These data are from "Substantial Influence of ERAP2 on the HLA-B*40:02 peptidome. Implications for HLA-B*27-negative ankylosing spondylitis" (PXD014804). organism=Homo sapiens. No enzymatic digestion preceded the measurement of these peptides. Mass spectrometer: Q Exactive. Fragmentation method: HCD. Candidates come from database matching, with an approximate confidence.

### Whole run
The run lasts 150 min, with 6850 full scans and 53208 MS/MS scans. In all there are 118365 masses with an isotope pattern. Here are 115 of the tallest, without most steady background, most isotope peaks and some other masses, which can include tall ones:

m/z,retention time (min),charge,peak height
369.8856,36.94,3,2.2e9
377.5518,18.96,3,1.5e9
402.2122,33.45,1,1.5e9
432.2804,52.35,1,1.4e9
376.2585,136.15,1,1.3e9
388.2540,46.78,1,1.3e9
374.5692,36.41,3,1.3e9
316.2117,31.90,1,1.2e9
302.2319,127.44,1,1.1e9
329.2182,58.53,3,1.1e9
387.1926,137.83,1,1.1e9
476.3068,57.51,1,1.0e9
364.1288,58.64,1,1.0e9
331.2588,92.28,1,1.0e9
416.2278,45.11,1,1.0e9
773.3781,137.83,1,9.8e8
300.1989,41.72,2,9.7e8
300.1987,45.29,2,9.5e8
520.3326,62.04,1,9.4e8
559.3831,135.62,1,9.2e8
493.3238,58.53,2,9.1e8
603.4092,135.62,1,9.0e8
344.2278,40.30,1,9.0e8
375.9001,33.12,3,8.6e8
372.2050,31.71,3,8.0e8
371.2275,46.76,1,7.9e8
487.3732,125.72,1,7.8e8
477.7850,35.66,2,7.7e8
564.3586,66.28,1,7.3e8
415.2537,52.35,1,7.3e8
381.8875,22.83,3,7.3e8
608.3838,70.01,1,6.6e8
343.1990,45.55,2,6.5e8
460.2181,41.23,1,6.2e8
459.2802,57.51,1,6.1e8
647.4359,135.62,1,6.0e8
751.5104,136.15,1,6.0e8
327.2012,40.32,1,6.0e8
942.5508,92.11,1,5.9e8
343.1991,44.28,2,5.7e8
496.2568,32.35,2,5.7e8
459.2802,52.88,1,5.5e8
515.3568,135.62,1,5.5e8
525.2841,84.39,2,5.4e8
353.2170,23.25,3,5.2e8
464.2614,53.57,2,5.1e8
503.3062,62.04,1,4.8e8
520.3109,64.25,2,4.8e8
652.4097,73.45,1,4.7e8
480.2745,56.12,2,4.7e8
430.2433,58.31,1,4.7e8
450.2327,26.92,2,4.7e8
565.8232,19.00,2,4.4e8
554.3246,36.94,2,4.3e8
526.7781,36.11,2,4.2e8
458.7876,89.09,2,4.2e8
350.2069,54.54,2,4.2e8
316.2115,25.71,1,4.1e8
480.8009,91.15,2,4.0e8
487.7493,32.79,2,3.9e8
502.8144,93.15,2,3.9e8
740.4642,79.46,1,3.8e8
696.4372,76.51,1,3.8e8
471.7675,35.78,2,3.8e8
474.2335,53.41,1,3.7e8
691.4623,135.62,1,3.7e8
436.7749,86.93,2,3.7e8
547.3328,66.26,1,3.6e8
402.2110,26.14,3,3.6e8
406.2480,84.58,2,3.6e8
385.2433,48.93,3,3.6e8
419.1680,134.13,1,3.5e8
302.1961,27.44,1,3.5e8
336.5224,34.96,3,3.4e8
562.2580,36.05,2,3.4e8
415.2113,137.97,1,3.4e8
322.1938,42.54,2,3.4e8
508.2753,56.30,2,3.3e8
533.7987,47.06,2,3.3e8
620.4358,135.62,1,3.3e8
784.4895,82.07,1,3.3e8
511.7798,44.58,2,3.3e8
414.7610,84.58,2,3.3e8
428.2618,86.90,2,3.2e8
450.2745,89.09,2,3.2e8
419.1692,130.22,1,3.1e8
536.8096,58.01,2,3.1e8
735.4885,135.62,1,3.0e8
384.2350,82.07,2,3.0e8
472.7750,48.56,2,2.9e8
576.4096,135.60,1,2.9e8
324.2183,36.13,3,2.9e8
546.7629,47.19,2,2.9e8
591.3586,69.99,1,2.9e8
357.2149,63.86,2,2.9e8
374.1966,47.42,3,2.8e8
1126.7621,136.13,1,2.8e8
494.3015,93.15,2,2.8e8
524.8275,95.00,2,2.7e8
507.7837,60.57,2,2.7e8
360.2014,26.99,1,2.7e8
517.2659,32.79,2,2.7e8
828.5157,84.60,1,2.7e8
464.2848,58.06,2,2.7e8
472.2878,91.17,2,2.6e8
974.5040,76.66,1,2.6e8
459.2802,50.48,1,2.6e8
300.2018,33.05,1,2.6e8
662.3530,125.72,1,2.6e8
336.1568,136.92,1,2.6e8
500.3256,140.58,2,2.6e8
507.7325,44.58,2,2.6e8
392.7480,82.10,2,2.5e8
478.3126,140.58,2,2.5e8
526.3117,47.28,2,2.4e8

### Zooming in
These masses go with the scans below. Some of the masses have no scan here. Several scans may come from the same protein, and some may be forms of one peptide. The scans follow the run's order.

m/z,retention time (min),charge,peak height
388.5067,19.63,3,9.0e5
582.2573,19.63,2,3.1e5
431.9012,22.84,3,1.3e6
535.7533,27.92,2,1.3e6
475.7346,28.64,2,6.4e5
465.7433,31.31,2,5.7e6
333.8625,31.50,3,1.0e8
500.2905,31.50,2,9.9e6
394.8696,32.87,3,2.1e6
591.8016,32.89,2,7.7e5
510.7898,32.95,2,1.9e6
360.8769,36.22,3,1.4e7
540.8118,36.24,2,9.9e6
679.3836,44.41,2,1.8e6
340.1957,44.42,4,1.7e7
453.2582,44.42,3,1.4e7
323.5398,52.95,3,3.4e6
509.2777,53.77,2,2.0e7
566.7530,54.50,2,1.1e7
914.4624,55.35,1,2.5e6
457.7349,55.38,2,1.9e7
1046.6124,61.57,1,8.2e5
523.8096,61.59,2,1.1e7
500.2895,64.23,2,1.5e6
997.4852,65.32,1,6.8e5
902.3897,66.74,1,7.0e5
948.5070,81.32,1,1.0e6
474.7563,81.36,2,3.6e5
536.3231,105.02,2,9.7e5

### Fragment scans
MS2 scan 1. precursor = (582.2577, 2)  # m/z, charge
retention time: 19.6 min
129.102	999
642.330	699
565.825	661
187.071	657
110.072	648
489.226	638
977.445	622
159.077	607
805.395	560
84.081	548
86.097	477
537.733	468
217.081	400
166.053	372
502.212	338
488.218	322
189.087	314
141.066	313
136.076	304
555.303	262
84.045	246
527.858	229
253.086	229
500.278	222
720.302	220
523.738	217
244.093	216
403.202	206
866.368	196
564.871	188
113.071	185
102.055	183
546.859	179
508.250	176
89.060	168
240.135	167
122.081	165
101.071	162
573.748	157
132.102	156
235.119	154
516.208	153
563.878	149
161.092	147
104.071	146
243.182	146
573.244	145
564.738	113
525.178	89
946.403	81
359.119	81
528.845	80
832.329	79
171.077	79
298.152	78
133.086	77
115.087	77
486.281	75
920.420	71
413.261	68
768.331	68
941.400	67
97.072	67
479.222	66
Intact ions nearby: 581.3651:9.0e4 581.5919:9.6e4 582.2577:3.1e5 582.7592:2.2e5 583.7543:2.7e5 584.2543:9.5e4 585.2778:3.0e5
Interpretation: GEGDYSTRHAA
Probability correct: 99%
From: Prolyl 4-hydroxylase subunit alpha-1 (P4HA1, P13674)
Interpreted peaks:
84.05 imm E-H2O
102.06 imm E
110.07 imm H
136.08 imm Y
159.08 a2
161.09 y2
171.08 ST-H2O internal
187.07 b2
189.09 ST internal
244.09 b3
298.15 y3
359.12 b4
403.20 y7²⁺
489.23 y9²⁺
502.21 b9²⁺
508.25 YSTR internal
537.73 b10²⁺
555.30 y5
573.75 precursor-NH3²⁺
642.33 y6
805.40 y7
866.37 b8
920.42 y8
977.45 y9

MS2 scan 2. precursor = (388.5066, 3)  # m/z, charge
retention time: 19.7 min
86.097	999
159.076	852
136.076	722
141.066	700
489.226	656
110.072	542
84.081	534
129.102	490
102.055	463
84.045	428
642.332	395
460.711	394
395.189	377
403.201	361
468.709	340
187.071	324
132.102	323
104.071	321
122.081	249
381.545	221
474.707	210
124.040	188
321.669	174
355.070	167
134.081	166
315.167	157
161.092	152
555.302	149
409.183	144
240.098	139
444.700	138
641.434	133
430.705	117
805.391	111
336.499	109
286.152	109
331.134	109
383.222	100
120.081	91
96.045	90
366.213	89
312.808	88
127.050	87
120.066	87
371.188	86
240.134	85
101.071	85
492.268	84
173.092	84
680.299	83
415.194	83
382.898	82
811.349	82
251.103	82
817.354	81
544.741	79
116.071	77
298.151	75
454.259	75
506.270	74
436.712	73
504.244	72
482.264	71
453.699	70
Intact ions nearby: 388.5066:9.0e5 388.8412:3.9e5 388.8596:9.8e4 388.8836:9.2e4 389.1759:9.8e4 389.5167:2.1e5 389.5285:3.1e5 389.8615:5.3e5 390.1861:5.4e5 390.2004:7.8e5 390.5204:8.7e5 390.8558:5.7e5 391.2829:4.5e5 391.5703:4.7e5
The same neutral mass as scan 1, at another charge and at about the same time. Recurring here: that scan's b2, y2, y3, y5, y6, y7, y7²⁺ and y9²⁺.
Interpretation: GEGDYSTRHAA
Probability correct: 99%
From: Prolyl 4-hydroxylase subunit alpha-1 (P4HA1, P13674)
Interpreted peaks:
84.05 imm E-H2O
102.06 imm E
110.07 imm H
136.08 imm Y
159.08 a2
161.09 y2
187.07 b2
298.15 y3
321.67 y6²⁺
403.20 y7²⁺
460.71 y8²⁺
489.23 y9²⁺
544.74 y10-H2O²⁺
555.30 y5
642.33 y6
805.39 y7

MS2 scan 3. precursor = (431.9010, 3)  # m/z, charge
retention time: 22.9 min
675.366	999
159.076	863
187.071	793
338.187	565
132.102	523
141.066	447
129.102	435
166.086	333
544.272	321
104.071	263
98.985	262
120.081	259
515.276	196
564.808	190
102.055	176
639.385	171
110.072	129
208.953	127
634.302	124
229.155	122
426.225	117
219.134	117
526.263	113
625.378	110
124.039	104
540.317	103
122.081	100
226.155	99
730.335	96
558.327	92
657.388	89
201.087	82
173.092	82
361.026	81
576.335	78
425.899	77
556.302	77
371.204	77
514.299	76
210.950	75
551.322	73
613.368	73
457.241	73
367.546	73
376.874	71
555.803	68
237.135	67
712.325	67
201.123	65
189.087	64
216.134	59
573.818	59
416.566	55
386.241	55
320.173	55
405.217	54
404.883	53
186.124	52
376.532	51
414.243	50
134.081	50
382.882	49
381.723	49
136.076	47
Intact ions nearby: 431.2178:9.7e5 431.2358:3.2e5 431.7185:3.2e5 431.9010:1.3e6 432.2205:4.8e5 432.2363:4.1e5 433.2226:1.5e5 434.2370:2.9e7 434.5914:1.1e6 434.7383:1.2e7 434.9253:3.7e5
Interpretation: REKNSQASKVF
Probability correct: 90%
From: Anaphase-promoting complex subunit 1 (ANAPC1, Q9H1A4)
Interpreted peaks:
102.06 imm E
120.08 imm F
166.09 y1
414.24 b3
425.90 precursor-H2O³⁺
426.23 precursor-NH3³⁺
515.28 b9²⁺
551.32 y5
555.80 b10-H2O²⁺
556.30 b10-NH3²⁺
564.81 b10²⁺

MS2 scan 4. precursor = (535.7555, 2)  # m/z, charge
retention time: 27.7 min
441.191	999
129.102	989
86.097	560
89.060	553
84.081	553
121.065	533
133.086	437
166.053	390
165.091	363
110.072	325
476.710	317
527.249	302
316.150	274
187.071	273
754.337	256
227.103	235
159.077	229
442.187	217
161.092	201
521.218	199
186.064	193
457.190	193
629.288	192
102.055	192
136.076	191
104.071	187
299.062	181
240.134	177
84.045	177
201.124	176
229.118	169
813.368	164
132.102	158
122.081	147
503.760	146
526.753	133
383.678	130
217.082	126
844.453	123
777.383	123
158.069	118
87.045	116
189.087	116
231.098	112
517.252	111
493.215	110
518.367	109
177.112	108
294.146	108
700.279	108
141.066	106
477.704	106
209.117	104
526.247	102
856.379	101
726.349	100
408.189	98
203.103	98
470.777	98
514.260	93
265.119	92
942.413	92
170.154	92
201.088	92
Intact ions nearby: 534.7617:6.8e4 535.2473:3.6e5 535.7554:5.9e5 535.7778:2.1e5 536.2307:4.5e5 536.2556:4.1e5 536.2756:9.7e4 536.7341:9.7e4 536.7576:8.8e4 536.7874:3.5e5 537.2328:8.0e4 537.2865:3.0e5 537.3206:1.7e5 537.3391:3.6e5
Interpretation: KELEEIYM[+15.9949]
Probability correct: 45%
From: Chromodomain-helicase-DNA-binding protein 1 (CHD1, O14646) (or a close relative), if the peptide is right
Interpreted peaks:
84.05 imm E-H2O
84.08 imm K-NH3
86.10 imm L/I
102.06 imm E
136.08 imm Y
166.05 y1
240.13 b2-H2O
265.12 y2-CH4SO
503.76 precursor-CH4SO²⁺
526.75 precursor-H2O²⁺
527.25 precursor-NH3²⁺
700.28 y5
813.37 y6
942.41 y7

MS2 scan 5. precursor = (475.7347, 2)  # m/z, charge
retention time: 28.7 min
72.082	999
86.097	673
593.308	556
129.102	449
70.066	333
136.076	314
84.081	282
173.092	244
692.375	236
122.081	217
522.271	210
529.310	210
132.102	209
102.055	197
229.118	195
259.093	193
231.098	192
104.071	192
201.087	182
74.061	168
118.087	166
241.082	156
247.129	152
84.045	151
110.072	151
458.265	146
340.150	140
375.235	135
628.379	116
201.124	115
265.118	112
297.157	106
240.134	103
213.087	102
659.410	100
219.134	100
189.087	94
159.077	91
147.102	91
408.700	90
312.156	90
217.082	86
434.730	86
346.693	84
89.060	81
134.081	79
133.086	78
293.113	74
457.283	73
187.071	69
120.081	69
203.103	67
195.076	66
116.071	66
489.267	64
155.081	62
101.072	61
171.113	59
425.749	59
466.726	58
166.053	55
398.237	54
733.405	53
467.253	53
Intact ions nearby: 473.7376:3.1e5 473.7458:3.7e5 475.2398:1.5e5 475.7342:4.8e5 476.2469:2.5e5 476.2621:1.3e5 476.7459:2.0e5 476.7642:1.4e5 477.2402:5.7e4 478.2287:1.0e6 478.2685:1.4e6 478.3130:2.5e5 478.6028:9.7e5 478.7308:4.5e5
Interpretation: EEVAM[+15.9949]RTV
Probability correct: 99%
From: Lamin-B2 (LMNB2, Q03252)
Interpreted peaks:
72.08 imm V
74.06 imm T
84.05 imm E-H2O
102.06 a1
118.09 y1
201.12 y2-H2O
219.13 y2
231.10 a2
241.08 b2-H2O
259.09 b2
297.16 y5²⁺
340.15 b3-H2O
346.69 y6²⁺
375.24 y3
466.73 precursor-H2O²⁺
522.27 y4
529.31 y5-CH4SO
593.31 y5
628.38 y6-CH4SO
692.38 y6

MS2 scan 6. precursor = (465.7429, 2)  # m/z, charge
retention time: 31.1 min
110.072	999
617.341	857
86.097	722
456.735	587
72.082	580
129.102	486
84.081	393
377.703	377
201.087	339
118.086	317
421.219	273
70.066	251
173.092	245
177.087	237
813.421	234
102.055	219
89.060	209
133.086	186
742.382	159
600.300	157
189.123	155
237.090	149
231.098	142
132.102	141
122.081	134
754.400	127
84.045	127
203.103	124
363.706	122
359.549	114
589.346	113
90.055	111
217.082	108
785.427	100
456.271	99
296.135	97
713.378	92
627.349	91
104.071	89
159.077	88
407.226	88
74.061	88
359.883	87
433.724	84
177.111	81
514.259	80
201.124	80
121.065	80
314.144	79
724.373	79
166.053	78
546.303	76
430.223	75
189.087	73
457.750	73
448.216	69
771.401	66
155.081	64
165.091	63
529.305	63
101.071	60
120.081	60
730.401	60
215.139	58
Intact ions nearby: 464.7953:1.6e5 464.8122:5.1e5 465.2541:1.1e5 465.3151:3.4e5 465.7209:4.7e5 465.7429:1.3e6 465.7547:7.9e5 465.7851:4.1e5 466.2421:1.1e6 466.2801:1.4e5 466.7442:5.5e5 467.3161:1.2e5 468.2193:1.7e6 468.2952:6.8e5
Interpretation: REFLAHSA
Probability correct: 90%
From: THO complex subunit 3 (THOC3, Q96J01)
Interpreted peaks:
84.05 imm E-H2O
86.10 imm L/I
90.06 y1
102.06 imm E
110.07 imm H
120.08 imm F
159.08 y2-H2O
177.09 y2
296.14 y3-H2O
314.14 y3
377.70 b6²⁺
421.22 b7²⁺
456.74 precursor-H2O²⁺
546.30 b4
589.35 a5
617.34 b5
754.40 b6

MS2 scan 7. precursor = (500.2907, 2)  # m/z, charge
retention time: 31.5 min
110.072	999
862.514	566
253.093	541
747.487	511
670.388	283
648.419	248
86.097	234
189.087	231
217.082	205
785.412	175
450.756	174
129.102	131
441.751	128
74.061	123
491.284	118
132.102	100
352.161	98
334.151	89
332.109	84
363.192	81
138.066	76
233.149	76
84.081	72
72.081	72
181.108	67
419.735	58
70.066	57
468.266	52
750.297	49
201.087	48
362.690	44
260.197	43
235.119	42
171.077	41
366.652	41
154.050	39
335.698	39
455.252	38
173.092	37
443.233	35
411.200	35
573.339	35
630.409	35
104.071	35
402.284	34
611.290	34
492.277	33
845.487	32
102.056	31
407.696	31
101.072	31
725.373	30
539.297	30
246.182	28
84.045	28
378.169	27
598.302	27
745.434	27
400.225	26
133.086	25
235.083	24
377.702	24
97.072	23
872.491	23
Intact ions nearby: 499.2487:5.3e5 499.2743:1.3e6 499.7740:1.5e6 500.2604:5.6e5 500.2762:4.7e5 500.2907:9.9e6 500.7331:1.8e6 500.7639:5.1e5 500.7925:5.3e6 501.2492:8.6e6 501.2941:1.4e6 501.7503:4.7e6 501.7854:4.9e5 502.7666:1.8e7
Interpretation: HDVFVRKV
Probability correct: 99%
From: Small ribosomal subunit protein eS1 (RPS3A, P61247)
Interpreted peaks:
72.08 imm V
84.08 imm K-NH3
110.07 imm H
235.08 b2-H2O
246.18 y2
253.09 b2
334.15 b3-H2O
352.16 b3
377.70 b6²⁺
402.28 y3
441.75 b7²⁺
491.28 precursor-H2O²⁺
598.30 b5
648.42 y5
747.49 y6
845.49 y7-NH3
862.51 y7

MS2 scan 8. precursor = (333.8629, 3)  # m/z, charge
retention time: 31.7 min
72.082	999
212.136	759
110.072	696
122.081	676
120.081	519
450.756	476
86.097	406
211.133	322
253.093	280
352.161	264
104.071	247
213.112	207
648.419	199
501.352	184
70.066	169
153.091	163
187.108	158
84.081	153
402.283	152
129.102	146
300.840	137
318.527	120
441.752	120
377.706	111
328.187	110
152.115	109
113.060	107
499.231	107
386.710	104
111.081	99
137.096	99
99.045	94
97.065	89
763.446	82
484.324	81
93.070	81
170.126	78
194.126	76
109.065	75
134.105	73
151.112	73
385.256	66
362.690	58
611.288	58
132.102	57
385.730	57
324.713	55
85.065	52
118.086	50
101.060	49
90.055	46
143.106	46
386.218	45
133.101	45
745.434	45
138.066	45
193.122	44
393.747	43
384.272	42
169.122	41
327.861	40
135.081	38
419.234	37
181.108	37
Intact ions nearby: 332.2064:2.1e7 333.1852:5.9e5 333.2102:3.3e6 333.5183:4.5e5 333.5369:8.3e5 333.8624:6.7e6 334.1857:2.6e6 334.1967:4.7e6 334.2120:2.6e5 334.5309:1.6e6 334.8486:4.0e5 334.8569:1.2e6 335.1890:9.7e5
The same neutral mass as scan 7, at another charge and at about the same time. Shared peaks include that scan's b2, b3, b6²⁺, b7²⁺, y3 and y5.
Interpretation: HDVFVRKV
Probability correct: 99%
From: Small ribosomal subunit protein eS1 (RPS3A, P61247)
Interpreted peaks:
72.08 imm V
84.08 imm K-NH3
110.07 imm H
118.09 y1
120.08 imm F
253.09 b2
324.71 y5²⁺
327.86 precursor-H2O³⁺
328.19 precursor-NH3³⁺
352.16 b3
377.71 b6²⁺
384.27 y3-H2O
385.26 y3-NH3
402.28 y3
441.75 b7²⁺
484.32 y4-NH3
499.23 b4
501.35 y4
648.42 y5

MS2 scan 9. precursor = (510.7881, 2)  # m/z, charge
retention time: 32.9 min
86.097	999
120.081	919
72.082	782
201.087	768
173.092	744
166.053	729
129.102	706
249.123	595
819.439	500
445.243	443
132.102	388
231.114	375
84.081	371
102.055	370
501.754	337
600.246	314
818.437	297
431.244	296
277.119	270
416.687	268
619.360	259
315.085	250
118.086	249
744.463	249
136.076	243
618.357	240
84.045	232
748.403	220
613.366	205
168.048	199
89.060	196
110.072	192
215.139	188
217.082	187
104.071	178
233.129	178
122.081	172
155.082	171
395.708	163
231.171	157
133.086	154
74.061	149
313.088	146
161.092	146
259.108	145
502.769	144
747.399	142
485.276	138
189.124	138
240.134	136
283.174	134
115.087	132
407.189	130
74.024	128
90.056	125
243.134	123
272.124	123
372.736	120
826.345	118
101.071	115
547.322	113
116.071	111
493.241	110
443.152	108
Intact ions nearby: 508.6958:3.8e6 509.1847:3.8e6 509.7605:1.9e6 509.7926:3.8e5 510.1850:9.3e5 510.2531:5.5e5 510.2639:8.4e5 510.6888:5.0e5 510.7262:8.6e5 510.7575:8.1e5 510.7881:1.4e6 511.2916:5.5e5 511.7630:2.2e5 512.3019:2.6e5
Interpretation: FEKQKEVI
Probability correct: 80%
From: Transforming acidic coiled-coil-containing protein 3 (TACC3, Q9Y6A5), if the peptide is right
Interpreted peaks:
72.08 imm V
84.05 imm E-H2O
84.08 imm K-NH3
86.10 imm L/I
101.07 imm Q
102.06 imm E
120.08 imm F
132.10 y1
231.17 y2
249.12 a2
259.11 b2-H2O
277.12 b2
372.74 y6²⁺
395.71 b6²⁺
445.24 b7²⁺
485.28 QKEV internal
744.46 y6

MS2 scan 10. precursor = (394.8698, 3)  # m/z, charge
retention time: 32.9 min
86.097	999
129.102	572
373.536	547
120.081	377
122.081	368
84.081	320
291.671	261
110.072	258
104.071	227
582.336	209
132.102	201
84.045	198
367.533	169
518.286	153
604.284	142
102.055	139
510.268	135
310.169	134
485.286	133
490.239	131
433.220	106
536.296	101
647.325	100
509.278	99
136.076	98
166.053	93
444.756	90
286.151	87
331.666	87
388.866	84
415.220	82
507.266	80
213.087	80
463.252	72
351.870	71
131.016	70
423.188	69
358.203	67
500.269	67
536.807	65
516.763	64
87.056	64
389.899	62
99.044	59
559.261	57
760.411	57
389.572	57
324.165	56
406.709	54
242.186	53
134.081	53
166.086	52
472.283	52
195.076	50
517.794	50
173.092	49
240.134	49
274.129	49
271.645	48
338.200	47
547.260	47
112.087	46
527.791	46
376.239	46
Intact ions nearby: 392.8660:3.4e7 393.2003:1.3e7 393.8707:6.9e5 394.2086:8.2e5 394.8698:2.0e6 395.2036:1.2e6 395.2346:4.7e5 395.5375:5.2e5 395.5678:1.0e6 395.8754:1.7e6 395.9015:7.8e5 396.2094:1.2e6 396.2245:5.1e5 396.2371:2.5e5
Interpretation: [-17.0265]-QEIRHLKEM[+15.9949]
Probability correct: 99%
From: DNA replication ATP-dependent helicase/nuclease DNA2 (DNA2, P51530)
Interpreted peaks:
84.05 a1
84.08 imm K-NH3
86.10 imm L/I
102.06 imm E
110.07 imm H
112.09 imm R-NH3
166.05 y1
213.09 a2
324.17 b5²⁺
373.54 precursor-CH4SO³⁺
388.87 precursor-H2O³⁺
406.71 y6-NH3²⁺
415.22 y6²⁺
423.19 y3
444.76 b7²⁺
463.25 y7-NH3²⁺
500.27 b8-H2O²⁺
509.28 b8²⁺
510.27 b4
536.30 EIRH internal
647.33 b5
760.41 b6

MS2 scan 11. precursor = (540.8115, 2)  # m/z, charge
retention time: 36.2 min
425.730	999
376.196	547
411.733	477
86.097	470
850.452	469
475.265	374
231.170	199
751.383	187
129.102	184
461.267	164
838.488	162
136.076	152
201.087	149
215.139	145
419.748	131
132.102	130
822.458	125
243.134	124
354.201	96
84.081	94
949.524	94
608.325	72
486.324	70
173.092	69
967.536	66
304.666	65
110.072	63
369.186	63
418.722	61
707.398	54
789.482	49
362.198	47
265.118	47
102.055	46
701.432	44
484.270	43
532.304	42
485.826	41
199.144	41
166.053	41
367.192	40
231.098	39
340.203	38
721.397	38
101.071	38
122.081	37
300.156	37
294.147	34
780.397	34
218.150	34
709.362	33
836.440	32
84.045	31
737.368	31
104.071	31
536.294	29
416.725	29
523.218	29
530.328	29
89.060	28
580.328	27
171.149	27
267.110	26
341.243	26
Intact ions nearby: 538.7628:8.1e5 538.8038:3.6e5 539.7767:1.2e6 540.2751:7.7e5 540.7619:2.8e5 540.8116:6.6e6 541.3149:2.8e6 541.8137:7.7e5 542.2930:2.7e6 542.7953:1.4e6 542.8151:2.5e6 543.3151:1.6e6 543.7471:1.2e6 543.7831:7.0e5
Interpretation: IEHRSQVVL
Probability correct: 99%
From: DNA replication ATP-dependent helicase/nuclease DNA2 (DNA2, P51530)
Interpreted peaks:
84.05 imm E-H2O
86.10 imm L/I
101.07 imm Q
102.06 imm E
110.07 imm H
132.10 y1
171.15 VV-CO internal
199.14 VV internal
215.14 a2
231.17 y2
243.13 b2
267.11 EH internal
367.19 b6-H2O²⁺
376.20 b6²⁺
416.73 b7-H2O²⁺
419.75 y7²⁺
425.73 b7²⁺
475.27 b8²⁺
484.27 y8²⁺
532.30 precursor-NH3²⁺
536.29 b4
701.43 y6
751.38 b6
822.46 a7
838.49 y7
850.45 b7
949.52 b8
967.54 y8

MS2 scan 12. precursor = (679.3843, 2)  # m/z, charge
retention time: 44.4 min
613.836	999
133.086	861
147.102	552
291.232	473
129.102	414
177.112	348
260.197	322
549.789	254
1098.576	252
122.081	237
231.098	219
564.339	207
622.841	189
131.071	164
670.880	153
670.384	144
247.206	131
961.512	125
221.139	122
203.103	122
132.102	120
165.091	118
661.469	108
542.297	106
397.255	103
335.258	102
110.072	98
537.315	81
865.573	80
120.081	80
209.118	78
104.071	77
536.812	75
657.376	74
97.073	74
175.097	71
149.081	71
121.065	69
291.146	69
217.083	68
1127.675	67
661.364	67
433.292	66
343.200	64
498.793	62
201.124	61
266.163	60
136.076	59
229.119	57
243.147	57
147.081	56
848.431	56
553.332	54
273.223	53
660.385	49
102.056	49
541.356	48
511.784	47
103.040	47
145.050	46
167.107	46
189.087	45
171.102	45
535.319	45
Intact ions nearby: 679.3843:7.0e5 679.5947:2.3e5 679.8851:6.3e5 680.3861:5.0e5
Interpretation: TEFDARKLHKL
Probability correct: 99%
From: Chromodomain-helicase-DNA-binding protein 1 (CHD1, O14646) (or a close relative)
Interpreted peaks:
102.06 imm E
110.07 imm H
120.08 imm F
132.10 y1
203.10 a2
231.10 b2
260.20 y2
397.26 y3
433.29 y7²⁺
549.79 b9²⁺
564.34 y9²⁺
613.84 b10²⁺
670.38 precursor-H2O²⁺
670.88 precursor-H2O²⁺+i
848.43 b7
865.57 y7
961.51 b8
1098.58 b9
1127.68 y9

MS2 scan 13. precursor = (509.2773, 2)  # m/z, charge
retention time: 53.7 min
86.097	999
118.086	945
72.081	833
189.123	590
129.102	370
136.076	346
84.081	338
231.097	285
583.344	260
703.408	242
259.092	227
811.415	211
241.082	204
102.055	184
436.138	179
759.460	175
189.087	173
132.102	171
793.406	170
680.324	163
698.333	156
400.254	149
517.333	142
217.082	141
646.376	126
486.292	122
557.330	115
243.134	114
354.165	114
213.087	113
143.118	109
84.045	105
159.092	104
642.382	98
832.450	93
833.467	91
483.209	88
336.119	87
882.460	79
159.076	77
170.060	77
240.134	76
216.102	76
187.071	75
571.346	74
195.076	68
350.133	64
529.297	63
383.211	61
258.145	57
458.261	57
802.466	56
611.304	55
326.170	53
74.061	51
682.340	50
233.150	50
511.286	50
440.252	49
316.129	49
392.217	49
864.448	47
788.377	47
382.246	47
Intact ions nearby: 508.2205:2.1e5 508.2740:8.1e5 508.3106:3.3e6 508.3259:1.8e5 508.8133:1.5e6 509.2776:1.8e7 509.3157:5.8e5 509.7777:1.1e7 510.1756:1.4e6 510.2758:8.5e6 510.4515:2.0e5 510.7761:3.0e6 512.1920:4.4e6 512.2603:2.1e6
Interpretation: EELEKSIAV
Probability correct: 99%
From: Serine/threonine-protein kinase 26 (STK26, Q9P289)
Interpreted peaks:
72.08 imm V
84.05 imm E-H2O
84.08 imm K-NH3
86.10 imm L/I
102.06 a1
118.09 y1
189.12 y2
231.10 a2
240.13 EK-H2O internal
241.08 b2-H2O
243.13 EL internal
258.15 EK internal
259.09 b2
354.17 b3-H2O
400.25 KSIA internal
458.26 LEKS internal
483.21 b4-H2O
517.33 y5
611.30 b5-H2O
646.38 y6
698.33 b6-H2O
759.46 y7
811.42 b7-H2O
882.46 b8-H2O

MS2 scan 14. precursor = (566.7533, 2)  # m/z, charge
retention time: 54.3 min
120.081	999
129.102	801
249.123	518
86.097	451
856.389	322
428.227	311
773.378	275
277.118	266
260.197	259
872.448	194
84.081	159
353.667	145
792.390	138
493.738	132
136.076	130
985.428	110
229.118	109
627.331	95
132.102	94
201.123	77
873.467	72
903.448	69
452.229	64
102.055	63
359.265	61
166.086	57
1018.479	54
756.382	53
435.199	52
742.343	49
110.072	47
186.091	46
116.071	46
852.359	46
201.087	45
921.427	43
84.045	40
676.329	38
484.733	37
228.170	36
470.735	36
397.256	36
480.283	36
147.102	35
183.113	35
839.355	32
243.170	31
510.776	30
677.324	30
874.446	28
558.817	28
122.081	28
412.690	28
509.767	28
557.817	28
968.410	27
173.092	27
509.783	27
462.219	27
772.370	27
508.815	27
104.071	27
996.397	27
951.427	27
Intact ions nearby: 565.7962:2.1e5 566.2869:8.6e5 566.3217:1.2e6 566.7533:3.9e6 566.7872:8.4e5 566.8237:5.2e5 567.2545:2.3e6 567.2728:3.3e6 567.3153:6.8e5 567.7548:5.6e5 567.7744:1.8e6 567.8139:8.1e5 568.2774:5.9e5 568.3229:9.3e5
Interpretation: FENDM[+15.9949]GYKL
Probability correct: 99%
From: BLOC-3 complex member HPS1 (HPS1, Q92902)
Interpreted peaks:
84.05 imm E-H2O
84.08 imm K-NH3
86.10 imm L/I
102.06 imm E
120.08 imm F
132.10 y1
136.08 imm Y
243.17 y2-NH3
249.12 a2
260.20 y2
277.12 b2
480.28 y4
742.34 y6
792.39 y7-CH4SO
839.36 y7-NH3
856.39 y7
921.43 y8-CH4SO
968.41 y8-NH3
985.43 y8

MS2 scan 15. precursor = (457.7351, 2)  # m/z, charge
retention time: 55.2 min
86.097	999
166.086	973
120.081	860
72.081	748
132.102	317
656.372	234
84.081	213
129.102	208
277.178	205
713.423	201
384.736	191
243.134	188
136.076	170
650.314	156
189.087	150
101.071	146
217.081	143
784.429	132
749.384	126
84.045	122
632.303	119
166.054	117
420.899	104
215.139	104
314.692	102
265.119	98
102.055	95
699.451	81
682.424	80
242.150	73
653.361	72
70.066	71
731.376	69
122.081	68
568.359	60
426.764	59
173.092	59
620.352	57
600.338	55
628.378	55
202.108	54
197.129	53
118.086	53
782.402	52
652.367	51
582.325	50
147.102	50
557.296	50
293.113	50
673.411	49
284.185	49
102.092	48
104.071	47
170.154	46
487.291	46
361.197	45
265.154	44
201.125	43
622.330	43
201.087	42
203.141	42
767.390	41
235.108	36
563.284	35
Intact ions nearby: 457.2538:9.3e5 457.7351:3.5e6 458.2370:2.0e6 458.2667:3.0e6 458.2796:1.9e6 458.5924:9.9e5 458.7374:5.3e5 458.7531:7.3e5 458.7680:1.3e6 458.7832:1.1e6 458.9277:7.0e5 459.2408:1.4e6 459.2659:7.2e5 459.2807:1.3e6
Interpretation: FDKTASVF
Probability correct: 70%
Other contenders: FDAKTSVF (prob. 25%)
From: THO complex subunit 3 (THOC3, Q96J01), if the peptide is right
Interpreted peaks, taking the likeliest candidate:
72.08 imm V
84.08 imm K-NH3
120.08 imm F
166.09 y1
235.11 a2
265.15 y2
563.28 b5
632.30 b6-H2O
650.31 b6
652.37 y6
731.38 b7-H2O
749.38 b7
767.39 y7

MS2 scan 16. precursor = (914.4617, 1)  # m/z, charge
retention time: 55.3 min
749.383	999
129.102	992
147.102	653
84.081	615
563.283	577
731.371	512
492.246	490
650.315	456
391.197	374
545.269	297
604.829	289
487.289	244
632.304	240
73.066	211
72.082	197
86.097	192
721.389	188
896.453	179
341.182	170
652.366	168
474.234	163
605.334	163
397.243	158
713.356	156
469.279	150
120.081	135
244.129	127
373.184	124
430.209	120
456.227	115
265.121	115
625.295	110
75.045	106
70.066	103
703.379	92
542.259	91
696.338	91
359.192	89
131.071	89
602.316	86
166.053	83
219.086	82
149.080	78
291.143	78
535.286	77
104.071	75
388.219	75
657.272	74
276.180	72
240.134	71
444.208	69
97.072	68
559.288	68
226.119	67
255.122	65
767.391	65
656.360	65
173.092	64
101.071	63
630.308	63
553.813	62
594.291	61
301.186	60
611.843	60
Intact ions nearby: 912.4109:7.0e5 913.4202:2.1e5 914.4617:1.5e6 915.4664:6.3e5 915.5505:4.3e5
Interpretation: FDKTASVF
Probability correct: 99%
From: THO complex subunit 3 (THOC3, Q96J01)
Interpreted peaks:
72.08 imm V
84.08 imm K-NH3
120.08 imm F
173.09 TA internal
244.13 DK internal
301.19 KTA internal
359.19 TASV internal
388.22 KTAS internal
391.20 b3
474.23 b4-H2O
492.25 b4
535.29 a5
545.27 b5-H2O
563.28 b5
632.30 b6-H2O
650.32 b6
652.37 y6
721.39 a7
731.37 b7-H2O
749.38 b7
767.39 y7
896.45 precursor-H2O

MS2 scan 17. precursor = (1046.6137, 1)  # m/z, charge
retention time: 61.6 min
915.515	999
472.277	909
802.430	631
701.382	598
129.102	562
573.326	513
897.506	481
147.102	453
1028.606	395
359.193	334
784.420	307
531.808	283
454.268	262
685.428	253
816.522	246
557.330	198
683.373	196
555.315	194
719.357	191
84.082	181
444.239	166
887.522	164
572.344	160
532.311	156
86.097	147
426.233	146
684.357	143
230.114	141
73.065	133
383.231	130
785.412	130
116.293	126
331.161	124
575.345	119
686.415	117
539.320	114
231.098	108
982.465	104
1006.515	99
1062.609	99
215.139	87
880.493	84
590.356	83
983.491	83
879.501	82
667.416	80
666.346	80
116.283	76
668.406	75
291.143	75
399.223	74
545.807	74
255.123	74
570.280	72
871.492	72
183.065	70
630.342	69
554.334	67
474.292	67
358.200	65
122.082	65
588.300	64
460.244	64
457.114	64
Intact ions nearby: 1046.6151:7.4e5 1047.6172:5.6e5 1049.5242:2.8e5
Interpretation: TEKITQTLL
Probability correct: 99%
From: Transmembrane protein 161B (TMEM161B, Q8NDZ6)
Interpreted peaks:
84.08 imm K-NH3
86.10 imm L/I
215.14 IT internal
230.11 TQ internal
231.10 b2
331.16 TQT internal
359.19 b3
454.27 b4-H2O
472.28 b4
474.29 y4
555.32 b5-H2O
557.33 y5-H2O
573.33 b5
575.35 y5
683.37 b6-H2O
684.36 b6-NH3
701.38 b6
784.42 b7-H2O
785.41 b7-NH3
802.43 b7
816.52 y7
887.52 a8
897.51 b8-H2O
915.52 b8
1028.61 precursor-H2O

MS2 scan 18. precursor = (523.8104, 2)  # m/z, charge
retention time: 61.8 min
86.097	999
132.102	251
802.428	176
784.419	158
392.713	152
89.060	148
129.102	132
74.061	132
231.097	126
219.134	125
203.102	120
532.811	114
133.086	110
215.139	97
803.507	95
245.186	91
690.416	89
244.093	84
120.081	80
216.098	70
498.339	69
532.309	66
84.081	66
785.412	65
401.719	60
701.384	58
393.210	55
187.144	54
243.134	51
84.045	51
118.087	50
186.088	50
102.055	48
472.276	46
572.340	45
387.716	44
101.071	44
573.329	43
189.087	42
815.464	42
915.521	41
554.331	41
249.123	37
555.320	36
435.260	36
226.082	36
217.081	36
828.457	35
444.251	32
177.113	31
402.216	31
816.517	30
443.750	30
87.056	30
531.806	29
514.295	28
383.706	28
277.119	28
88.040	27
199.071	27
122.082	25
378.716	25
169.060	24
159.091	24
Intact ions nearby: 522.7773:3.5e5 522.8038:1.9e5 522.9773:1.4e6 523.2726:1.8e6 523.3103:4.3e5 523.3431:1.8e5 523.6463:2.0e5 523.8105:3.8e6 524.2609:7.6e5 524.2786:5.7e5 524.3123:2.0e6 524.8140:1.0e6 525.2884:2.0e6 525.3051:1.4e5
Same neutral mass as scan 17, in a different charge state and at about the same time. Recurring here: that scan's b2, b4, b5, b6, b7, b8 and y7.
Interpretation: TEKITQTLL
Probability correct: 99%
From: Transmembrane protein 161B (TMEM161B, Q8NDZ6)
Interpreted peaks:
74.06 a1
84.05 imm E-H2O
84.08 imm K-NH3
86.10 imm L/I
101.07 imm Q
102.06 imm E
132.10 y1
187.14 IT-CO internal
203.10 a2
215.14 IT internal
231.10 b2
245.19 y2
392.71 b7-H2O²⁺
393.21 b7-NH3²⁺
401.72 b7²⁺
472.28 b4
573.33 b5
701.38 b6
784.42 b7-H2O
802.43 b7
816.52 y7
915.52 b8

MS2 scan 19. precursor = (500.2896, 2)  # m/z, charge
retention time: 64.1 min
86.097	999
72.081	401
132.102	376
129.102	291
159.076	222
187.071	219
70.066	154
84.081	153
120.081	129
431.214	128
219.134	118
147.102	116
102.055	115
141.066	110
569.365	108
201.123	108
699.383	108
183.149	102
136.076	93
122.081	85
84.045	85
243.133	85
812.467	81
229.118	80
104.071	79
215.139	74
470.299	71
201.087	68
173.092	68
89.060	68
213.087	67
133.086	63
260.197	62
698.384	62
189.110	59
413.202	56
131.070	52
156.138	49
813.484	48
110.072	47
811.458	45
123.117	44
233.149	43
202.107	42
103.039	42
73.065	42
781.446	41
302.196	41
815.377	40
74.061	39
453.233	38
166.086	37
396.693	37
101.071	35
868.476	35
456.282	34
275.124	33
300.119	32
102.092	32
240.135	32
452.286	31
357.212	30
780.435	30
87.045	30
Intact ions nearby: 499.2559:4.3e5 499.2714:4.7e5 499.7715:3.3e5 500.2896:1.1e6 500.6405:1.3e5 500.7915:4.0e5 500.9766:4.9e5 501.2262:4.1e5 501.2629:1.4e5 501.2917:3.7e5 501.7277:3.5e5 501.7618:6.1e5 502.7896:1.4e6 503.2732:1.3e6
Interpretation: VEKLVPDSL
Probability correct: 99%
From: Cerebellar degeneration-related protein 2 (CDR2, Q01850)
Interpreted peaks:
70.07 imm P
72.08 imm V
84.05 imm E-H2O
84.08 imm K-NH3
86.10 imm L/I
102.06 imm E
132.10 y1
201.12 a2
213.09 PD internal
219.13 y2
229.12 b2
300.12 PDS internal
357.21 b3
413.20 y4-H2O
431.21 y4
452.29 b4-H2O
470.30 b4
569.37 b5
781.45 b7
868.48 b8

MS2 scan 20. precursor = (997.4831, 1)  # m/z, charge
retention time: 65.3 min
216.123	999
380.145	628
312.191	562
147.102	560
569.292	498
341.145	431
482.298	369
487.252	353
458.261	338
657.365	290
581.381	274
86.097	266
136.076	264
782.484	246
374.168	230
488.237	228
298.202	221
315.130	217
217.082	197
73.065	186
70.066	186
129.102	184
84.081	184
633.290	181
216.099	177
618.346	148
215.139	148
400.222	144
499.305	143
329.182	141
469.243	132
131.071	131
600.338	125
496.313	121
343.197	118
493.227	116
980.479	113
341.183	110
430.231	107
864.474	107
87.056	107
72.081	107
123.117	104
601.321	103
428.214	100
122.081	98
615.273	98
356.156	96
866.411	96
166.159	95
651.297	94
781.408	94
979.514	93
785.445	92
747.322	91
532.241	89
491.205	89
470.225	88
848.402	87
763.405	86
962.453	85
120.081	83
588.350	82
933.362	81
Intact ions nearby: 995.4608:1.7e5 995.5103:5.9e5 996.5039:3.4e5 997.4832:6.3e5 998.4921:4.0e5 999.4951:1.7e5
Interpretation: SEYLGTNTL
Probability correct: 99%
From: Zinc finger protein 597 (ZNF597, Q96LX8)
Interpreted peaks:
86.10 imm L/I
87.06 imm N
136.08 imm Y
215.14 y2-H2O
217.08 b2
329.18 y3-H2O
374.17 GTNT internal
380.15 b3
430.23 y4-H2O
487.25 y5-H2O
488.24 y5-NH3
493.23 b4
532.24 b5-H2O
600.34 y6-H2O
601.32 y6-NH3
618.35 y6
633.29 b6-H2O
651.30 b6
763.41 y7-H2O
781.41 y7
Looks chimeric with: AENIPENPL (1+, m/z 996.50): b3 315.13, y3 343.20, b4 428.21, y5 569.29

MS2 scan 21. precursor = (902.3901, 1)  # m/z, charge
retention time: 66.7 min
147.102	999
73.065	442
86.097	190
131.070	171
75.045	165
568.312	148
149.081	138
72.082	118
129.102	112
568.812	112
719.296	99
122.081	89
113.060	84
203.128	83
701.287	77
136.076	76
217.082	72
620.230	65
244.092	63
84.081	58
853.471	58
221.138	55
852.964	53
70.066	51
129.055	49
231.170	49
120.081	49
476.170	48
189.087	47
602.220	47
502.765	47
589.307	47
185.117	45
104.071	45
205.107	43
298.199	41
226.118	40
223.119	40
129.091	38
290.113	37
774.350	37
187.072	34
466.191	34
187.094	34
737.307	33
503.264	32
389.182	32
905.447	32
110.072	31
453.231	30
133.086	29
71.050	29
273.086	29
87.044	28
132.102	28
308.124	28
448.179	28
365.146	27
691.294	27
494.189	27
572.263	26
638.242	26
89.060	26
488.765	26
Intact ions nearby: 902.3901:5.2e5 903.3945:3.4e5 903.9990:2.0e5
Interpretation: GEGSYGSVF
Probability correct: 90%
From: Serine/threonine-protein kinase 3 (STK3, Q13188)
Interpreted peaks:
72.08 imm V
120.08 imm F
136.08 imm Y
187.07 b2
244.09 b3
466.19 a5
476.17 b5-H2O
494.19 b5
572.26 y5
620.23 b7-H2O
638.24 b7
719.30 b8-H2O
737.31 b8

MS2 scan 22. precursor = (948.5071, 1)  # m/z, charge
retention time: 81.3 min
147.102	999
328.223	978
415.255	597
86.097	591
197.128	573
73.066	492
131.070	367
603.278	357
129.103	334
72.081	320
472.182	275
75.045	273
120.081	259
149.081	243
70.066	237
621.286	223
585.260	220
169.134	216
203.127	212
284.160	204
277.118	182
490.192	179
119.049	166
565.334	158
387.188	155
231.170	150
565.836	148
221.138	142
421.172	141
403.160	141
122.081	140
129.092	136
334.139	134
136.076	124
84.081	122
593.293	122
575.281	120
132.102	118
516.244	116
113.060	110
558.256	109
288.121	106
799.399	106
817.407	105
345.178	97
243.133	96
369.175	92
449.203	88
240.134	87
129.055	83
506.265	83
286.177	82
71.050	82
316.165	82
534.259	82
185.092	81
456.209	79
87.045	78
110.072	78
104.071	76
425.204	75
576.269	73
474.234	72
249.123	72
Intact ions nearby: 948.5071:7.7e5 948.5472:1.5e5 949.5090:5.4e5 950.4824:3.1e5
Interpretation: FEGSLSPVI
Probability correct: 99%
From: Anaphase-promoting complex subunit 1 (ANAPC1, Q9H1A4)
Interpreted peaks:
70.07 imm P
72.08 imm V
86.10 imm L/I
120.08 imm F
132.10 y1
231.17 y2
249.12 a2
277.12 b2
284.16 SPV internal
328.22 y3
334.14 b3
345.18 GSLS internal
387.19 EGSL internal
403.16 b4-H2O
415.26 y4
421.17 b4
506.27 a5
516.24 b5-H2O
534.26 b5
593.29 a6
603.28 b6-H2O
621.29 b6
799.40 b8-H2O
817.41 b8

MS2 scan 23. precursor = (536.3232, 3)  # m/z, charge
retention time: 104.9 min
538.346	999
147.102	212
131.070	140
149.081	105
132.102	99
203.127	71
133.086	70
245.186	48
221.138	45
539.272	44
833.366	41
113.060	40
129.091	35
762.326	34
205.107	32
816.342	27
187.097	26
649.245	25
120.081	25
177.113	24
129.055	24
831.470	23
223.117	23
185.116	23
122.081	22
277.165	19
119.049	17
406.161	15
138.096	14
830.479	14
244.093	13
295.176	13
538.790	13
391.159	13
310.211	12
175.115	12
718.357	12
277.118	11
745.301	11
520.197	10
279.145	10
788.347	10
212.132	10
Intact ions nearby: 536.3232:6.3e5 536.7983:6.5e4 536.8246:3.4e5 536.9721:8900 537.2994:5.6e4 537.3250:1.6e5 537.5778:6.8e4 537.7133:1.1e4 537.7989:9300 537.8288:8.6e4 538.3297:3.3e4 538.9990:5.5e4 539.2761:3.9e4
Interpretation: no confident match

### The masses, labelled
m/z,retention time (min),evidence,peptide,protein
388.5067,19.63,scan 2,GEGDYSTRHAA,P4HA1
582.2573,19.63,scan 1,GEGDYSTRHAA,P4HA1
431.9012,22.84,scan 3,REKNSQASKVF,ANAPC1
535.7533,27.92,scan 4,KELEEIYM[+15.9949] (only a guess),"CHD1 (or a close relative), if the peptide is right"
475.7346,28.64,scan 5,EEVAM[+15.9949]RTV,LMNB2
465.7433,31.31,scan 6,REFLAHSA,THOC3
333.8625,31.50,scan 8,HDVFVRKV,RPS3A
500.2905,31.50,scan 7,HDVFVRKV,RPS3A
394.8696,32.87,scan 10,[-17.0265]-QEIRHLKEM[+15.9949],DNA2
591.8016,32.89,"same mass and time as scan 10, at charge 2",[-17.0265]-QEIRHLKEM[+15.9949],DNA2
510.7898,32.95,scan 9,FEKQKEVI (uncertain),"TACC3, if the peptide is right"
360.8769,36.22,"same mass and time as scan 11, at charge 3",IEHRSQVVL,DNA2
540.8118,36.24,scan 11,IEHRSQVVL,DNA2
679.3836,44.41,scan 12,TEFDARKLHKL,CHD1 (or a close relative)
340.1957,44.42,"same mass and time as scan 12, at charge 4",TEFDARKLHKL,CHD1 (or a close relative)
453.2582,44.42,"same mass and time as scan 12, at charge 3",TEFDARKLHKL,CHD1 (or a close relative)
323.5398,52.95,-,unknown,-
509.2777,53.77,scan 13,EELEKSIAV,STK26
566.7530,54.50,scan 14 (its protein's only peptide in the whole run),FENDM[+15.9949]GYKL,HPS1 (rests on one peptide)
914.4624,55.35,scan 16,FDKTASVF,THOC3
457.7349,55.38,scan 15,FDKTASVF (uncertain),"THOC3, if the peptide is right"
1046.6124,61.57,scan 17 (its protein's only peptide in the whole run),TEKITQTLL,TMEM161B (rests on one peptide)
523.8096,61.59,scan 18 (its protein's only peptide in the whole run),TEKITQTLL,TMEM161B (rests on one peptide)
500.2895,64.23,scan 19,VEKLVPDSL,CDR2
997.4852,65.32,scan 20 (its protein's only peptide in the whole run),SEYLGTNTL,ZNF597 (rests on one peptide)
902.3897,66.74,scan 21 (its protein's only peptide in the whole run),GEGSYGSVF,STK3 (rests on one peptide)
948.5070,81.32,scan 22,FEGSLSPVI,ANAPC1
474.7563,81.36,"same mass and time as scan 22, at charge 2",FEGSLSPVI,ANAPC1
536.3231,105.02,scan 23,unknown,-

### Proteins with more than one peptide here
- Scans 3 and 22: 2 peptides of Anaphase-promoting complex subunit 1 (ANAPC1, Q9H1A4). These scans cover residues 421-431 and 683-691 of its 1944 residues.
- Scans 6 and 16: 2 peptides of THO complex subunit 3 (THOC3, Q96J01). These scans cover residues 49-56 and 75-82 of its 351 residues. Scan 15 may belong here too.
- Scans 10 and 11: 2 peptides of DNA replication ATP-dependent helicase/nuclease DNA2 (DNA2, P51530). These scans cover residues 188-196 and 308-316 of its 1060 residues.